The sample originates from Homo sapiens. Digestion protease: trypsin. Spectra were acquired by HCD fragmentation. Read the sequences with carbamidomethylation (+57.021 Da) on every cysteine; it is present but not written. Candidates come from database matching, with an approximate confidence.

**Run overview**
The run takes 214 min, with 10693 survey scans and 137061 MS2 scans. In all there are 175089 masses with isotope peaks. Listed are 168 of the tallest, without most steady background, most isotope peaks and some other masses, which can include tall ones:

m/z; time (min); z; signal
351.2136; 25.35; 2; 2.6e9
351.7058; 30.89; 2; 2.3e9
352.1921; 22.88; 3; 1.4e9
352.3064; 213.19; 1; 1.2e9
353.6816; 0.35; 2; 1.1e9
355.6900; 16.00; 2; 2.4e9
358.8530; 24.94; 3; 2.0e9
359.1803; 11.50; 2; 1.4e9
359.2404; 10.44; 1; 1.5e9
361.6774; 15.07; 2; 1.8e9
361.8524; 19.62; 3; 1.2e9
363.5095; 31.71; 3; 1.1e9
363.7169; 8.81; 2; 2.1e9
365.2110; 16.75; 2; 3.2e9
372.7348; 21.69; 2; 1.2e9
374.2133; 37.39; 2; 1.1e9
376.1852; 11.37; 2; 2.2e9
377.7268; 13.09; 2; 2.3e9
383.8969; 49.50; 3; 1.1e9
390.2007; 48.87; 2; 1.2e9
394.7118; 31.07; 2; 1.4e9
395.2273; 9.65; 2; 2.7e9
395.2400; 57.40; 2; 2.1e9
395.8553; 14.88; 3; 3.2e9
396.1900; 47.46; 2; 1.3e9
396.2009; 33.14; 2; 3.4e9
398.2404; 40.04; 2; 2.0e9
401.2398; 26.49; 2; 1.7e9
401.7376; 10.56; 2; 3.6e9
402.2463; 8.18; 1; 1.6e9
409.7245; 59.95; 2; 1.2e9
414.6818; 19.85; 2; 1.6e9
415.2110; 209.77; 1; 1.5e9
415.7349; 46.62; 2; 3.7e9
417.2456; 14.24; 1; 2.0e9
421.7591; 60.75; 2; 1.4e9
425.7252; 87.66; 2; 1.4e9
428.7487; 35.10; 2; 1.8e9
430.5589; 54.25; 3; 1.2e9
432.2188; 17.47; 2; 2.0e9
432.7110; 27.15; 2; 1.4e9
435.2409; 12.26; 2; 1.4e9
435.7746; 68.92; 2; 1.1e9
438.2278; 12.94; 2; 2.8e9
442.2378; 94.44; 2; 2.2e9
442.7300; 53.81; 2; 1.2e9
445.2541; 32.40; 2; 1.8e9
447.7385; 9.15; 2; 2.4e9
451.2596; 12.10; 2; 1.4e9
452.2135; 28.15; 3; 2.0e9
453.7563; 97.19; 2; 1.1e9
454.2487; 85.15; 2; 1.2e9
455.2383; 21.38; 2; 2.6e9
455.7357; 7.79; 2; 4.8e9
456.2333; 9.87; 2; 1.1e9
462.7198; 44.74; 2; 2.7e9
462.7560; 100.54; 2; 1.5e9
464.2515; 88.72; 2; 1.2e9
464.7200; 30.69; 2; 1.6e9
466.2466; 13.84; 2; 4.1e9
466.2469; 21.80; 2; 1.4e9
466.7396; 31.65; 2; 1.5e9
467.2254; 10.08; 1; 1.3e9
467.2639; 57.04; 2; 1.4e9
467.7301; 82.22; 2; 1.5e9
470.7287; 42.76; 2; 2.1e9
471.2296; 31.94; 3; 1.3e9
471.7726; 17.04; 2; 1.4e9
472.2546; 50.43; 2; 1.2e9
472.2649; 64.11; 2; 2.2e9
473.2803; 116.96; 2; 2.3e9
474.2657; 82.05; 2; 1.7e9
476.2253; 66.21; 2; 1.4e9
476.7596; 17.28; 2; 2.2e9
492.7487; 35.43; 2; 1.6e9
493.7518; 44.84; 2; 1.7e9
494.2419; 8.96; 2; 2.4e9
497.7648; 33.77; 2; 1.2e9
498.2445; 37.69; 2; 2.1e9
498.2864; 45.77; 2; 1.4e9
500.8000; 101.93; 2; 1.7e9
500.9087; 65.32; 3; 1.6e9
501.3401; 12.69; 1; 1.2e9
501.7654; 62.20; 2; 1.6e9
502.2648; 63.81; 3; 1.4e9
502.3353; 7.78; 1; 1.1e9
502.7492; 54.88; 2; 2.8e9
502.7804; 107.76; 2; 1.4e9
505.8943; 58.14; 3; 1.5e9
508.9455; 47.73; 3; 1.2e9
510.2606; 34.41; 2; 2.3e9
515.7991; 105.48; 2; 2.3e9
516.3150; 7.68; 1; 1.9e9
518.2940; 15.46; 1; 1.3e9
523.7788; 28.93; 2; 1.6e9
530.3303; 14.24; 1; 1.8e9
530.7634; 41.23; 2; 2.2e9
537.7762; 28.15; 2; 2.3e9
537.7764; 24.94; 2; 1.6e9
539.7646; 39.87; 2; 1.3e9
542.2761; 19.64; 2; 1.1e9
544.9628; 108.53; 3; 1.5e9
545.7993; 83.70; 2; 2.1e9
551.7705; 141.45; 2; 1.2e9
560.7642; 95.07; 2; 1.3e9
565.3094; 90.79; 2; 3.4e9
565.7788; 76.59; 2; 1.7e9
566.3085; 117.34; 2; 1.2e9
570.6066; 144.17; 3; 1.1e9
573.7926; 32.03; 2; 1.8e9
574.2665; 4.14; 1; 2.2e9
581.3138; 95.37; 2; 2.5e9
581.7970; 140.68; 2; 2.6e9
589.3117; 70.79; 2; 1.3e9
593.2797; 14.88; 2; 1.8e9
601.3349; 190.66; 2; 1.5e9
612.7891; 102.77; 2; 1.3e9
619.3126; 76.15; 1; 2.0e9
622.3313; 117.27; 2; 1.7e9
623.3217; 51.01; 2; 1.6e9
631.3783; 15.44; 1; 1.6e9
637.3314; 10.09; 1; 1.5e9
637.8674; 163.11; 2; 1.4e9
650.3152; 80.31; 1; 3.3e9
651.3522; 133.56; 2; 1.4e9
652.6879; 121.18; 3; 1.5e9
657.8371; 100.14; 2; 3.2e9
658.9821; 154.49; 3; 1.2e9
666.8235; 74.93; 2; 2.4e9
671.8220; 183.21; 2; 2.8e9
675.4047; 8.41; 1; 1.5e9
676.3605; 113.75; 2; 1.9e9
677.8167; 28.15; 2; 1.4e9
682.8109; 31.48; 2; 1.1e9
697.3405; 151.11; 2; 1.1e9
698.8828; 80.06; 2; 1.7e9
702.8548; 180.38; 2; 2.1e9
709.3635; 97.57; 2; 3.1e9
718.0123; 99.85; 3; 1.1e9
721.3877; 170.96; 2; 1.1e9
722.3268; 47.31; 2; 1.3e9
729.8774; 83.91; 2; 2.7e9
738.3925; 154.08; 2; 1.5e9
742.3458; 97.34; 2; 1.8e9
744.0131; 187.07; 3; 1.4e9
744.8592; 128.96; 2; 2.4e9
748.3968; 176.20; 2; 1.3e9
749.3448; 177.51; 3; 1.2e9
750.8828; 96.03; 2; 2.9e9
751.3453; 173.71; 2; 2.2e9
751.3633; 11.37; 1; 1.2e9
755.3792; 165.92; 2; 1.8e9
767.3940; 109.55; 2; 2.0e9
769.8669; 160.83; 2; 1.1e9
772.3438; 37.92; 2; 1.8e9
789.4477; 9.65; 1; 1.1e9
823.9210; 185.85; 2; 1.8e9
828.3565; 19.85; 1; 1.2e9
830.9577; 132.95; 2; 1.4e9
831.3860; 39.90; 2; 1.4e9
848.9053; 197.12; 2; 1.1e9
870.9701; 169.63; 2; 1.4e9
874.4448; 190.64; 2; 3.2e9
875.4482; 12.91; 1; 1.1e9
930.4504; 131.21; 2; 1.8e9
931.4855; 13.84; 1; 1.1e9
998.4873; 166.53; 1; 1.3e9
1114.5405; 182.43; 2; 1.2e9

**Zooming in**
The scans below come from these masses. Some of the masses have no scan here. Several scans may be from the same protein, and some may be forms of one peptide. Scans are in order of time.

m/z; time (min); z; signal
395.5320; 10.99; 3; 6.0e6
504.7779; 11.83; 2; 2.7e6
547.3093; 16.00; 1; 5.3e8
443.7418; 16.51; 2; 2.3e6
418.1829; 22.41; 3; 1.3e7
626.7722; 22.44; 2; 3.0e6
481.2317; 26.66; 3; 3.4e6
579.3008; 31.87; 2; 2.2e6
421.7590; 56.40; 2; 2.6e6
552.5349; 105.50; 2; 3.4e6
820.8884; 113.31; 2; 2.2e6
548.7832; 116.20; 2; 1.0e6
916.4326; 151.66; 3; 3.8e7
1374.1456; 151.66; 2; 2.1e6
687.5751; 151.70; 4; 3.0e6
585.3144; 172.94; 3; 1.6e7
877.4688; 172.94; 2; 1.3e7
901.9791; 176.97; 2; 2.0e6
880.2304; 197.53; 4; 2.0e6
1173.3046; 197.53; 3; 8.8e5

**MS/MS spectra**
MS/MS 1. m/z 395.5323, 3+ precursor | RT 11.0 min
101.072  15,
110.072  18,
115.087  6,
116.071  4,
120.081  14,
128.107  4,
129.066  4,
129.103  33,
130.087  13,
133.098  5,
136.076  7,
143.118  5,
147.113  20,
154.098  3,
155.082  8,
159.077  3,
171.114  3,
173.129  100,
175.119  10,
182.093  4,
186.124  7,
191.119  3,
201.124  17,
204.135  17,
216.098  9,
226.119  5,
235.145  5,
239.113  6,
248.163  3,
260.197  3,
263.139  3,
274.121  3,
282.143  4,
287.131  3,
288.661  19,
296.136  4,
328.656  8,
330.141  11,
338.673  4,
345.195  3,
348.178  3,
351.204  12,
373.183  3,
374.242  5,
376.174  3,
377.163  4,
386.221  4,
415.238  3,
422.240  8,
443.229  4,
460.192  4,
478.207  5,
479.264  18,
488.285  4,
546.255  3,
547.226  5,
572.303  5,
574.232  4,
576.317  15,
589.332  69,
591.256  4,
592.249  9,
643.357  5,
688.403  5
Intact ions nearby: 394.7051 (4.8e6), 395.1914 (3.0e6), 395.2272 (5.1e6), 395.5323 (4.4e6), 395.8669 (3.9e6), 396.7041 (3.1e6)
ID: QQHTNPGAFGK
Match confidence: near certain, 99%
From: Nucleoside diphosphate-linked moiety X motif 6 (NUDT6, P53370)
Annotation:
  147.113 y(1) +K
  204.135 y(2) +G
  351.204 y(3) +F
  422.240 y(4) +A
  479.264 y(5) +G
  576.317 y(6) +P
  288.661 y(6)²⁺
  129.103 y(1)-H2O
  130.087 y(1)-NH3
  186.124 y(2)-H2O
  239.113 b(2)-H2O
  376.174 b(3)-H2O
  377.163 b(3)-NH3
  478.207 b(4)-NH3
  592.249 b(5)-NH3
  296.136 b(5)-H2O²⁺
  101.072 a(1)
  226.119 int(PGA)
  110.072 Imm-H
  120.081 Imm-F

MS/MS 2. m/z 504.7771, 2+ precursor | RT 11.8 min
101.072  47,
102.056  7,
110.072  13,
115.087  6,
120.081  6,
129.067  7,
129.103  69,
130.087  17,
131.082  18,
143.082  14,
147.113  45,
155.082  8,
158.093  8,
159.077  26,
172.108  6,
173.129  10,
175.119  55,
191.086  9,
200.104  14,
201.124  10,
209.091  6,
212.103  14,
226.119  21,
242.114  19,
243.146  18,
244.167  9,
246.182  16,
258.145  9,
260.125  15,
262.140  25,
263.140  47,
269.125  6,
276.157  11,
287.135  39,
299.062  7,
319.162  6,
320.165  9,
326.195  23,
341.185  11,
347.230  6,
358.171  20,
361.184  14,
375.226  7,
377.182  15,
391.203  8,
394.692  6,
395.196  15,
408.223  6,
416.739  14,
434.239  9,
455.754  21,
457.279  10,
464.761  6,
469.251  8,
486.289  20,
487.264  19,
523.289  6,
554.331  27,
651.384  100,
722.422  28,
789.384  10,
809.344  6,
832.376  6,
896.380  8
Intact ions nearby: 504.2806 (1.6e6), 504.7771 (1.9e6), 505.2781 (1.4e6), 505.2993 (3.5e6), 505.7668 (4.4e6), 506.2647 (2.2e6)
ID: SAQAPPPAAAK
Match confidence: near certain, 99%
From: Heat shock protein beta-6 (HSPB6, O14558)
Annotation:
  147.113 y(1) +K
  457.279 y(5)
  554.331 y(6) +P
  651.384 y(7) +P
  326.195 y(7)²⁺
  722.422 y(8) +A
  159.077 b(2) +SA
  287.135 b(3) +Q
  358.171 b(4) +A
  129.103 y(1)-H2O
  130.087 y(1)-NH3
  201.124 y(2)-NH3
  269.125 b(3)-H2O
  131.082 a(2)
  408.223 int(PPAAA)
  434.239 int(PPPAA)
  101.072 Imm-Q

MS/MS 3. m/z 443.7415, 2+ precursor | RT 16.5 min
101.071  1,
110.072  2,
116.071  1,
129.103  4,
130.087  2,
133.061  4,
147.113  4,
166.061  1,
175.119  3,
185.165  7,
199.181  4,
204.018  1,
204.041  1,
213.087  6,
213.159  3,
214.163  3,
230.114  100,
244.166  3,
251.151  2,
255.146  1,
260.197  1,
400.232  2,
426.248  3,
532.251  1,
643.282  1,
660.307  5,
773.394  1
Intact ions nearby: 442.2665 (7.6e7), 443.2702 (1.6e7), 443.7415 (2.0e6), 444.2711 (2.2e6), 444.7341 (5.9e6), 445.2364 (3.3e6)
ID: LLQDNQR
Match confidence: very likely, 90%
From: E3 ubiquitin-protein ligase LRSAM1 (LRSAM1, Q6UWE0)
Annotation:
  175.119 y(1) +R
  532.251 y(4) +DNQ
  660.307 y(5) +Q
  773.394 y(6) +L
  643.282 y(5)-NH3
  199.181 a(2)
  101.071 Imm-Q

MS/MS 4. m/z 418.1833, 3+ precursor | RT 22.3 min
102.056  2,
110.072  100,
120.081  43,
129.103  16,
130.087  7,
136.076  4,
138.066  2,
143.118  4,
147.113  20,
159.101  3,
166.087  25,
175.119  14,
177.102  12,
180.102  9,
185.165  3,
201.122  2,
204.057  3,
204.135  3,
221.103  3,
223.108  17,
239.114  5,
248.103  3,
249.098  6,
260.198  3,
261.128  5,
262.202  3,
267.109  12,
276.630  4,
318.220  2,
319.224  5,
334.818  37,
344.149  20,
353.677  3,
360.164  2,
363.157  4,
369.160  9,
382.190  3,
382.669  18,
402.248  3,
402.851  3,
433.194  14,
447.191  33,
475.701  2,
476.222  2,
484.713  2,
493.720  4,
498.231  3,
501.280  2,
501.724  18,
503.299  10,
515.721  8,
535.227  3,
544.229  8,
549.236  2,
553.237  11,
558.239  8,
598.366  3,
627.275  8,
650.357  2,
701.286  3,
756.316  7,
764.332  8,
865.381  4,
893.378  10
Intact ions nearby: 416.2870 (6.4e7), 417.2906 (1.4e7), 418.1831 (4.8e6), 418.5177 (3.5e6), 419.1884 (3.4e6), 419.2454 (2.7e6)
ID: HEERPDEHGF
Match confidence: near certain, 99%
From: Heat shock protein beta-6 (HSPB6, O14558)
Annotation:
  166.087 y(1) +F
  223.108 y(2) +G
  360.164 y(3) +H
  701.286 y(6) +PDE
  493.720 y(8)²⁺ +ER
  558.239 y(9)²⁺ +E
  267.109 b(2) +HE
  276.630 b(4)²⁺ +ER
  764.332 b(6) +PD
  382.669 b(6)²⁺
  893.378 b(7) +E
  447.191 b(7)²⁺
  515.721 b(8)²⁺ +H
  544.229 b(9)²⁺ +G
  484.713 y(8)-H2O²⁺
  549.236 y(9)-H2O²⁺
  249.098 b(2)-H2O
  535.227 b(4)-NH3
  239.114 a(2)
  865.381 a(7)
  498.231 int(ERPD)
  102.056 Imm-E
  110.072 Imm-H
  120.081 Imm-F

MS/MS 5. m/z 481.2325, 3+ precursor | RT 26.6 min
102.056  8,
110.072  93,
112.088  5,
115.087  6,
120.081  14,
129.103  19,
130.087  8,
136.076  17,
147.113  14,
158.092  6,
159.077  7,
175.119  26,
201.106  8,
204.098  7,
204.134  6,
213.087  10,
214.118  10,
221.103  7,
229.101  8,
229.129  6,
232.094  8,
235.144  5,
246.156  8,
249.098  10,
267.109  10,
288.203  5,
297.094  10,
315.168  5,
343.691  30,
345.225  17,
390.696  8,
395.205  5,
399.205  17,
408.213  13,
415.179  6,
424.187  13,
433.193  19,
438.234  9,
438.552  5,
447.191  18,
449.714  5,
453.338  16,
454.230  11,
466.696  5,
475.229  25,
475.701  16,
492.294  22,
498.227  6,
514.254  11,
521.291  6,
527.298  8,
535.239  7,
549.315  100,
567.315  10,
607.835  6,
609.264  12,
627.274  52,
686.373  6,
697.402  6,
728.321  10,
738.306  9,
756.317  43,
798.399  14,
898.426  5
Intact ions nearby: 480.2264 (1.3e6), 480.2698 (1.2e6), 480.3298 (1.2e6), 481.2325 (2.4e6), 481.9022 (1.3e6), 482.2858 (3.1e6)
ID: EERPDEHGFVAR
Match confidence: near certain, 99%
From: Heat shock protein beta-6 (HSPB6, O14558)
Annotation:
  175.119 y(1) +R
  246.156 y(2) +A
  345.225 y(3) +V
  492.294 y(4) +F
  549.315 y(5) +G
  686.373 y(6) +H
  343.691 y(6)²⁺
  408.213 y(7)²⁺ +E
  514.254 y(9)²⁺ +PD
  395.205 y(10)³⁺ +R
  627.274 b(5)
  756.317 b(6) +E
  447.191 b(7)²⁺ +H
  475.701 b(8)²⁺ +G
  158.092 y(1)-NH3
  229.129 y(2)-NH3
  399.205 y(7)-H2O²⁺
  609.264 b(5)-H2O
  738.306 b(6)-H2O
  466.696 b(8)-H2O²⁺
  102.056 a(1)
  728.321 a(6)
  475.229 precursor-H2O³⁺
  213.087 int(PD)
  249.098 int(EH-H2O)
  267.109 int(EH)
  110.072 Imm-H
  112.088 Imm-R-NH3
  120.081 Imm-F

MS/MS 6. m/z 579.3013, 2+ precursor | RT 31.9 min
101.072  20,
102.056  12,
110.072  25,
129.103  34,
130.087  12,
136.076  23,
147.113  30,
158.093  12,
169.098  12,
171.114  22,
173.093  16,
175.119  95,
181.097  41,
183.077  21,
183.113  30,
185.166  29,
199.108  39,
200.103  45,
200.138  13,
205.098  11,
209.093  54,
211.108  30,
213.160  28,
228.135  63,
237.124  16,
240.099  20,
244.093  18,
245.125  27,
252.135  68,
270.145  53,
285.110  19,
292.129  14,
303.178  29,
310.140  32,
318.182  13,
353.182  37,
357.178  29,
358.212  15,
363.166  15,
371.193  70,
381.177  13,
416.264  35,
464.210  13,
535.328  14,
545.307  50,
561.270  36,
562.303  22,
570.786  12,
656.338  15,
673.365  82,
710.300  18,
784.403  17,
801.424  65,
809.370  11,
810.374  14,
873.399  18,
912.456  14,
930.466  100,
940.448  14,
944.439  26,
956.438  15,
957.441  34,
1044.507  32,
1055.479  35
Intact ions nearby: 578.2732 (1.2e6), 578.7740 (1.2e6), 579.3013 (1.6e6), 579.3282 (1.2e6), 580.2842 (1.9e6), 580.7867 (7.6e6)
ID: LNEQQELQR
Match confidence: near certain, 99%
From: Nesprin-1 (SYNE1, Q8NF91)
Annotation:
  175.119 y(1) +R
  303.178 y(2) +Q
  416.264 y(3) +L
  545.307 y(4) +E
  673.365 y(5) +Q
  801.424 y(6) +Q
  930.466 y(7) +E
  1044.507 y(8) +N
  228.135 b(2) +LN
  357.178 b(3) +E
  158.093 y(1)-NH3
  656.338 y(5)-NH3
  784.403 y(6)-NH3
  912.456 y(7)-H2O
  211.108 b(2)-NH3
  200.138 a(2)
  570.786 precursor-NH3²⁺
  353.182 int(QEL-H2O)
  371.193 int(QEL)
  101.072 Imm-Q
  102.056 Imm-E

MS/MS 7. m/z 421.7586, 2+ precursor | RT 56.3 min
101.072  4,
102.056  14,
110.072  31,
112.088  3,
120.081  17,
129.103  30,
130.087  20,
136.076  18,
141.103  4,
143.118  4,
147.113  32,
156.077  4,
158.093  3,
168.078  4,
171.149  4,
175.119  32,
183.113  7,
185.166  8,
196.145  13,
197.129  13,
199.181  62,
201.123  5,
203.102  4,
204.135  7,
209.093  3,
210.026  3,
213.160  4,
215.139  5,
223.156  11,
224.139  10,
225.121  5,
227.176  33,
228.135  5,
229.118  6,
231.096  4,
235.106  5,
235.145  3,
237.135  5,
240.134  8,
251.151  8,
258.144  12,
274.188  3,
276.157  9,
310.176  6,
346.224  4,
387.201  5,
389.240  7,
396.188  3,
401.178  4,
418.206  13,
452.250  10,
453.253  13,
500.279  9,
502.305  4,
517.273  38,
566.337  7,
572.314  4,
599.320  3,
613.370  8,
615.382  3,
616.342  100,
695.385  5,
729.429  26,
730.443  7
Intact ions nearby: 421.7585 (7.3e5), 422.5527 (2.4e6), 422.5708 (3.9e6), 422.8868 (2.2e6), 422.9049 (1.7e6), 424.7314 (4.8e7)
ID: ILVVQDR
Match confidence: near certain, 98%
From: Nucleoside diphosphate-linked moiety X motif 6 (NUDT6, P53370)
Annotation:
  175.119 y(1) +R
  418.206 y(3) +QD
  517.273 y(4) +V
  616.342 y(5) +V
  729.429 y(6) +L
  227.176 b(2) +IL
  158.093 y(1)-NH3
  401.178 y(3)-NH3
  599.320 y(5)-NH3
  199.181 a(2)
  185.166 int(LV-CO)
  213.160 int(LV)
  228.135 int(VQ)
  101.072 Imm-Q
  112.088 Imm-R-NH3

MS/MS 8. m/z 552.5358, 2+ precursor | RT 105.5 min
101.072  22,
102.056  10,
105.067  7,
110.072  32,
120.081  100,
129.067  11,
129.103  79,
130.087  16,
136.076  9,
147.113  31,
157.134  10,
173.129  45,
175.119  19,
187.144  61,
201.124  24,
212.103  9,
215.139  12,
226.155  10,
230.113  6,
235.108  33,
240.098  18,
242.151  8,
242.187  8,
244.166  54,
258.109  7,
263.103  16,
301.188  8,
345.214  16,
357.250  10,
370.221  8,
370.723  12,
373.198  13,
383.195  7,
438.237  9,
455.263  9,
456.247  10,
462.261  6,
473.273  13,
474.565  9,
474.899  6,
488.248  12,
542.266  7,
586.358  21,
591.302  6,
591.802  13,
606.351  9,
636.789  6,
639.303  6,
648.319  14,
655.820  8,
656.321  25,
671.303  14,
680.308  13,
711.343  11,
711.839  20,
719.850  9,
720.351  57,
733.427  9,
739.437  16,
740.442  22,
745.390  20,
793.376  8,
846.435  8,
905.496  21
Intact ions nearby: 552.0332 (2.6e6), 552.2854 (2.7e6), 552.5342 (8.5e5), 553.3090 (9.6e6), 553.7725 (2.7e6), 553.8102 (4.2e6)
ID: unknown

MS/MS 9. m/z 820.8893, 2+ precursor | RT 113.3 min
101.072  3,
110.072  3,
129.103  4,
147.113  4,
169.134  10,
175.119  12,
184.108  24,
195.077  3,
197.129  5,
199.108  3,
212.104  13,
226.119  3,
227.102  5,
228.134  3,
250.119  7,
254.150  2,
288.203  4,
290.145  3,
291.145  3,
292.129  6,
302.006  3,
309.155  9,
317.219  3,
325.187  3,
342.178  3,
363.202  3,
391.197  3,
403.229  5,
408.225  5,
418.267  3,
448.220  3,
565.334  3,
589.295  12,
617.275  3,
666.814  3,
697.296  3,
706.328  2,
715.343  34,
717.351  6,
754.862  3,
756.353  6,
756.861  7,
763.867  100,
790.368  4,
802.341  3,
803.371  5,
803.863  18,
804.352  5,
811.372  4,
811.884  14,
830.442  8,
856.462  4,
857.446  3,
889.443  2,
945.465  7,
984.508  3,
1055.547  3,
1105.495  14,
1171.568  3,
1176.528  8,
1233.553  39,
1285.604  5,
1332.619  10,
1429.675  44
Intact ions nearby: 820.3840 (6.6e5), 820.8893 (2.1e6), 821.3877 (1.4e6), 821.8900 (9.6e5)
ID: NPPVGACDLQGELDR
Match confidence: near certain, 99%
From: Nucleoside diphosphate-linked moiety X motif 6 (NUDT6, P53370)
Annotation:
  175.119 y(1) +R
  290.145 y(2) +D
  403.229 y(3) +L
  589.295 y(5) +GE
  717.351 y(6) +Q
  830.442 y(7) +L
  945.465 y(8) +D
  1105.495 y(9) +C
  1176.528 y(10) +A
  1233.553 y(11) +G
  617.275 y(11)²⁺
  1332.619 y(12) +V
  666.814 y(12)²⁺
  1429.675 y(13) +P
  715.343 y(13)²⁺
  763.867 y(14)²⁺ +P
  212.104 b(2) +NP
  309.155 b(3) +P
  408.225 b(4) +V
  706.328 y(13)-H2O²⁺
  754.862 y(14)-H2O²⁺
  195.077 b(2)-NH3
  291.145 b(3)-H2O
  292.129 b(3)-NH3
  391.197 b(4)-NH3
  448.220 b(5)-NH3
  184.108 a(2)
  811.884 precursor-H2O²⁺
  169.134 int(PV-CO)
  197.129 int(PV)
  228.134 int(VGA)
  254.150 int(PVG)
  325.187 int(PVGA)
  101.072 Imm-Q

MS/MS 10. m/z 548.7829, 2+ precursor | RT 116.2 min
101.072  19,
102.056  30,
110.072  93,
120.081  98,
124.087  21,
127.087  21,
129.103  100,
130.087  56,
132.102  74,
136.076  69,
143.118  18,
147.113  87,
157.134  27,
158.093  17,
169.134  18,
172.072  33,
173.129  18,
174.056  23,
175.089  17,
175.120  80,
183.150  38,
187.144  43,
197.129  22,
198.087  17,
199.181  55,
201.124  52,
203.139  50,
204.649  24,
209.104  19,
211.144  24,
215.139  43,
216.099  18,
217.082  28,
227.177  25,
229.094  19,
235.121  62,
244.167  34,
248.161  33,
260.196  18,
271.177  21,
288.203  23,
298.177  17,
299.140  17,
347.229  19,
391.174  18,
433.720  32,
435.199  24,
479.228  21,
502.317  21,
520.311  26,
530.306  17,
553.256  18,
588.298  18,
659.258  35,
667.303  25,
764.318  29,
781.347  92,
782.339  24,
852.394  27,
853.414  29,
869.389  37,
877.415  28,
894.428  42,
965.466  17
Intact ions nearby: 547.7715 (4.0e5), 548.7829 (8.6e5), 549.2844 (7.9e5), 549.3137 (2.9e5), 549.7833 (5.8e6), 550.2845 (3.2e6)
ID: NGGLGHMNIAL
Match confidence: near certain, 99%
From: Thioredoxin-dependent peroxide reductase, mitochondrial (PRDX3, P30048)
Annotation:
  132.102 y(1) +L
  203.139 y(2) +A
  172.072 b(2) +NG
  229.094 b(3) +G
  667.303 b(7)
  781.347 b(8) +N
  391.174 b(8)²⁺
  894.428 b(9) +I
  965.466 b(10) +A
  764.318 b(8)-NH3
  110.072 Imm-H

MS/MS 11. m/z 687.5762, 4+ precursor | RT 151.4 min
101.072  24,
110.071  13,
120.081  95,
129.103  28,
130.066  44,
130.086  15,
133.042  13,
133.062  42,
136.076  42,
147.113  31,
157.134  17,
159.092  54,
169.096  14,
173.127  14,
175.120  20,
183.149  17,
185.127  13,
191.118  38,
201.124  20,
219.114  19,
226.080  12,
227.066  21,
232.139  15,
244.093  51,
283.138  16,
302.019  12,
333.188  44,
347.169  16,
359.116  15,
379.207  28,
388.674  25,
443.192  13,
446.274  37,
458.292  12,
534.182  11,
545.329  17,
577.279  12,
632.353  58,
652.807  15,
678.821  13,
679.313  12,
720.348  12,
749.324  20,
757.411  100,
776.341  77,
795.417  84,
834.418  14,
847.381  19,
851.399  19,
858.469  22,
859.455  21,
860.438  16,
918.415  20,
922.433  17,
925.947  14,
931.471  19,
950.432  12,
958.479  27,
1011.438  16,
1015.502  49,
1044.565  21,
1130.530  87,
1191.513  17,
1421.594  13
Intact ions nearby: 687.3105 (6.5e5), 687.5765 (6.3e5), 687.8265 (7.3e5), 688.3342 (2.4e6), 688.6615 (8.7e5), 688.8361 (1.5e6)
ID: AFQYVETHGEVCPANWTPDSPTIK
Match confidence: very likely, 90%
From: Thioredoxin-dependent peroxide reductase, mitochondrial (PRDX3, P30048)
Annotation:
  147.113 y(1) +K
  458.292 y(4) +PTI
  545.329 y(5) +S
  757.411 y(7) +PD
  379.207 y(7)²⁺
  858.469 y(8) +T
  219.114 b(2) +AF
  347.169 b(3) +Q
  1421.594 b(12)
  129.103 y(1)-H2O
  130.086 y(1)-NH3
  720.348 b(6)-H2O
  191.118 a(2)
  283.138 int(PAN)
  101.072 Imm-Q
  110.071 Imm-H
  120.081 Imm-F
  133.042 Imm-C(cam)
  136.076 Imm-Y
  159.092 Imm-W

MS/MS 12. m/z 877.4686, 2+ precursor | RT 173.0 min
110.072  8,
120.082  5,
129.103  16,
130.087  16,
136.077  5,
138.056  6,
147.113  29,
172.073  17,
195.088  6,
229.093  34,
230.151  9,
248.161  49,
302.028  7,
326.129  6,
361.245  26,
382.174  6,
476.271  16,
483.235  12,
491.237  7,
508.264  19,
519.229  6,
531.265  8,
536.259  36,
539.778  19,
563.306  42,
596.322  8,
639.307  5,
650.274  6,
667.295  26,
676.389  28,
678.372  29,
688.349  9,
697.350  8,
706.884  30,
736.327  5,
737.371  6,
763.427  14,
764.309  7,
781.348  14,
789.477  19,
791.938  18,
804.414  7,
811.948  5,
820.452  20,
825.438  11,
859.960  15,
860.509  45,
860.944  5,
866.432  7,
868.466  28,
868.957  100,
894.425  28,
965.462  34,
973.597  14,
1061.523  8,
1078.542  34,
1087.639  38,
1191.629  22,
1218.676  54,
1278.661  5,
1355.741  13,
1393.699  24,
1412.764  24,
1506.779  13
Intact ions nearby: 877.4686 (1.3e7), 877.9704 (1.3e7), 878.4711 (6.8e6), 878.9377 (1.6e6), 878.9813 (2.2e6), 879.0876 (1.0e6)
Against scan 10, the neutral mass is about 657.37 Da heavier. Shared peaks include that scan's b(2), b(3), b(7), b(8), b(9) and b(10). Moved by the same mass: scan 10's y(1) to 789.477 (y(7) here), y(2) to 860.509 (y(8) here).
ID: NGGLGHMNIALLSDLTK
Match confidence: near certain, 99%
From: Thioredoxin-dependent peroxide reductase, mitochondrial (PRDX3, P30048)
Annotation:
  147.113 y(1) +K
  248.161 y(2) +T
  361.245 y(3) +L
  476.271 y(4) +D
  563.306 y(5) +S
  676.389 y(6) +L
  789.477 y(7) +L
  860.509 y(8) +A
  973.597 y(9) +I
  1087.639 y(10) +N
  1218.676 y(11) +M
  1355.741 y(12) +H
  678.372 y(12)²⁺
  1412.764 y(13) +G
  706.884 y(13)²⁺
  763.427 y(14)²⁺ +L
  791.938 y(15)²⁺ +G
  820.452 y(16)²⁺ +G
  172.073 b(2) +NG
  229.093 b(3) +G
  536.259 b(6) +LGH
  667.295 b(7) +M
  781.348 b(8) +N
  894.425 b(9) +I
  965.462 b(10) +A
  483.235 b(10)²⁺
  1078.542 b(11) +L
  539.778 b(11)²⁺
  1191.629 b(12) +L
  596.322 b(12)²⁺
  1278.661 b(13) +S
  1393.699 b(14) +D
  697.350 b(14)²⁺
  1506.779 b(15) +L
  804.414 b(16)²⁺ +T
  129.103 y(1)-H2O
  130.087 y(1)-NH3
  230.151 y(2)-H2O
  382.174 b(5)-NH3
  519.229 b(6)-NH3
  650.274 b(7)-NH3
  764.309 b(8)-NH3
  1061.523 b(11)-NH3
  531.265 b(11)-NH3²⁺
  688.349 b(14)-H2O²⁺
  508.264 a(6)
  639.307 a(7)
  866.432 a(9)
  868.466 precursor-H2O²⁺
  868.957 precursor-NH3²⁺
  195.088 int(GH)
  326.129 int(GHM)
  110.072 Imm-H

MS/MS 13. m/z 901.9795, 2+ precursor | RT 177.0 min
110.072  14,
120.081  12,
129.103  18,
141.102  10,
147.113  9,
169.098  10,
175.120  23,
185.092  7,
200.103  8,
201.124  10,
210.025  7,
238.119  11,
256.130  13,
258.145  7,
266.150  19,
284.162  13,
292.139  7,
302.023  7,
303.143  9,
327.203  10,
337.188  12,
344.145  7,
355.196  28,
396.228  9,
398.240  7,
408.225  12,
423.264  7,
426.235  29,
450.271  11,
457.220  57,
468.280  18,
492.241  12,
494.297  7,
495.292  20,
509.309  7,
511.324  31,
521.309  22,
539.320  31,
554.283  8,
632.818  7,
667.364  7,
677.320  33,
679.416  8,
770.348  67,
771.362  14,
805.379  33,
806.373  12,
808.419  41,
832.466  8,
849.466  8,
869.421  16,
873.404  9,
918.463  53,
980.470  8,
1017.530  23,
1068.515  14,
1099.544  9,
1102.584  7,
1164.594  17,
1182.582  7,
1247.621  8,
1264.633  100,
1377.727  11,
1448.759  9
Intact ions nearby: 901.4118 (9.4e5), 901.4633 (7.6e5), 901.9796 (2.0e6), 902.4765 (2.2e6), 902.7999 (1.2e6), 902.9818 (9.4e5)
ID: APSVALPVAQVPTDPGHF
Match confidence: near certain, 99%
From: Heat shock protein beta-6 (HSPB6, O14558)
Annotation:
  303.143 y(2) +HF
  457.220 y(4) +PG
  770.348 y(7) +PTD
  869.421 y(8) +V
  1068.515 y(10) +AQ
  1264.633 y(12) +PV
  632.818 y(12)²⁺
  1377.727 y(13) +L
  1448.759 y(14) +A
  169.098 b(2) +AP
  256.130 b(3) +S
  355.196 b(4) +V
  426.235 b(5) +A
  539.320 b(6) +L
  1247.621 y(12)-NH3
  238.119 b(3)-H2O
  337.188 b(4)-H2O
  408.225 b(5)-H2O
  521.309 b(6)-H2O
  141.102 a(2)
  327.203 a(4)
  398.240 a(5)
  511.324 a(6)
  185.092 int(PS)
  200.103 int(AQ)
  258.145 int(SVA)
  266.150 int(PSV-H2O)
  284.162 int(PSV)
  292.139 int(PGH)
  396.228 int(PVAQ)
  468.280 int(PSVAL)
  495.292 int(PVAQV)
  110.072 Imm-H
  120.081 Imm-F

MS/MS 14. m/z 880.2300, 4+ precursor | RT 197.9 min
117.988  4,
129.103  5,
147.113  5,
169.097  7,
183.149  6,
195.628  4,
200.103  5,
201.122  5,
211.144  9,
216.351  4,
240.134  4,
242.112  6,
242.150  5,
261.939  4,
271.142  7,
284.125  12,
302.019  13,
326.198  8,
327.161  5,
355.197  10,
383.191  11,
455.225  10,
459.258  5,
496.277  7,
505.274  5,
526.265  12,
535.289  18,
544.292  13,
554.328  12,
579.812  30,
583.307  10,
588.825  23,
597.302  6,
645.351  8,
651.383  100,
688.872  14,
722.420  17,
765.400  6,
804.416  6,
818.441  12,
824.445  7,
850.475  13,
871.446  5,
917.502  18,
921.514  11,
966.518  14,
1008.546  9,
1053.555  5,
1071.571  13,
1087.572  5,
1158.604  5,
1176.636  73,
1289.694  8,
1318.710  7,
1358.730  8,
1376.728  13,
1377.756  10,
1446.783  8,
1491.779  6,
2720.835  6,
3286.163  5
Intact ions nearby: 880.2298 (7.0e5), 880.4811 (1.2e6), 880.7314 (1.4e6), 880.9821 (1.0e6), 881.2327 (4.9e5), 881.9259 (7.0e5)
Against scan 2, this peptide measures about 2509.35 Da heavier. The peaks in common include scan 2's y(1), y(6), y(7), y(7)²⁺ and y(8).
ID: LPPGVDPAAVTSALSPEGVLSIQAAPASAQAPPPAAAK
Match confidence: very likely, 90%
From: Heat shock protein beta-6 (HSPB6, O14558)
Annotation:
  147.113 y(1) +K
  554.328 y(6)
  651.383 y(7) +P
  326.198 y(7)²⁺
  722.420 y(8) +A
  850.475 y(9) +Q
  921.514 y(10) +A
  1008.546 y(11) +S
  588.825 y(13)²⁺ +PA
  1318.710 y(15) +AA
  1446.783 y(16) +Q
  1071.571 y(23)²⁺
  211.144 b(2) +LP
  818.441 b(9)
  917.502 b(10) +V
  1176.636 b(13) +TSA
  1289.694 b(14) +L
  1376.728 b(15) +S
  129.103 y(1)-H2O
  201.122 y(2)-NH3
  579.812 y(13)-H2O²⁺
  1377.756 y(30)-NH3²⁺
  1087.572 b(12)-H2O
  1158.604 b(13)-H2O
  1358.730 b(15)-H2O
  183.149 a(2)
  169.097 int(PA)
  200.103 int(QA)
  240.134 int(PAA)
  242.150 int(IQ)
  271.142 int(QAA)
  284.125 int(DPA)
  383.191 int(VDPA)
  455.225 int(PASAQ)
  496.277 int(PEGVL)
  505.274 int(PPPAAA)
  526.265 int(PASAQA)
  583.307 int(PEGVLS)

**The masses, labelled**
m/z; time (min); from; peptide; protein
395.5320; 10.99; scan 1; QQHTNPGAFGK; NUDT6
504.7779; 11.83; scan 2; SAQAPPPAAAK; HSPB6
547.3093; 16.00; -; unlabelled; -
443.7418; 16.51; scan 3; LLQDNQR; LRSAM1
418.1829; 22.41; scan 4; HEERPDEHGF; HSPB6
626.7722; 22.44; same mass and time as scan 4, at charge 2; HEERPDEHGF; HSPB6
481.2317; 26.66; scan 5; EERPDEHGFVAR; HSPB6
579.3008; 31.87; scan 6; LNEQQELQR; SYNE1
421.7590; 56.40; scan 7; ILVVQDR; NUDT6
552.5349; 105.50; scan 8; unlabelled; -
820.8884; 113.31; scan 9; NPPVGACDLQGELDR; NUDT6
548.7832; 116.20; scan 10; NGGLGHMNIAL; PRDX3
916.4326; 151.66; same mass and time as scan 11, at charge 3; AFQYVETHGEVCPANWTPDSPTIK; PRDX3
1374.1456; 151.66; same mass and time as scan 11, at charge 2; AFQYVETHGEVCPANWTPDSPTIK; PRDX3
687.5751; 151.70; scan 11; AFQYVETHGEVCPANWTPDSPTIK; PRDX3
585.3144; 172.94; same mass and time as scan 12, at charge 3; NGGLGHMNIALLSDLTK; PRDX3
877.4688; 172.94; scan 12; NGGLGHMNIALLSDLTK; PRDX3
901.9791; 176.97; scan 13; APSVALPVAQVPTDPGHF; HSPB6
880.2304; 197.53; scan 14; LPPGVDPAAVTSALSPEGVLSIQAAPASAQAPPPAAAK; HSPB6
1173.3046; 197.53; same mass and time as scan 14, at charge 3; LPPGVDPAAVTSALSPEGVLSIQAAPASAQAPPPAAAK; HSPB6

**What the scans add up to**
- Scans 1, 7 and 9: 3 peptides of Nucleoside diphosphate-linked moiety X motif 6 (NUDT6, P53370). These scans cover residues 38-52, 158-164 and 210-220 of its 316 residues.
- Scans 2, 4, 5, 13 and 14: 5 peptides of Heat shock protein beta-6 (HSPB6, O14558). These scans cover residues 57-74, 103-115 and 123-160 of its 160 residues.
- Scans 10, 11 and 12: 3 peptides of Thioredoxin-dependent peroxide reductase, mitochondrial (PRDX3, P30048). These scans cover residues 150-166 and 218-241 of its 256 residues.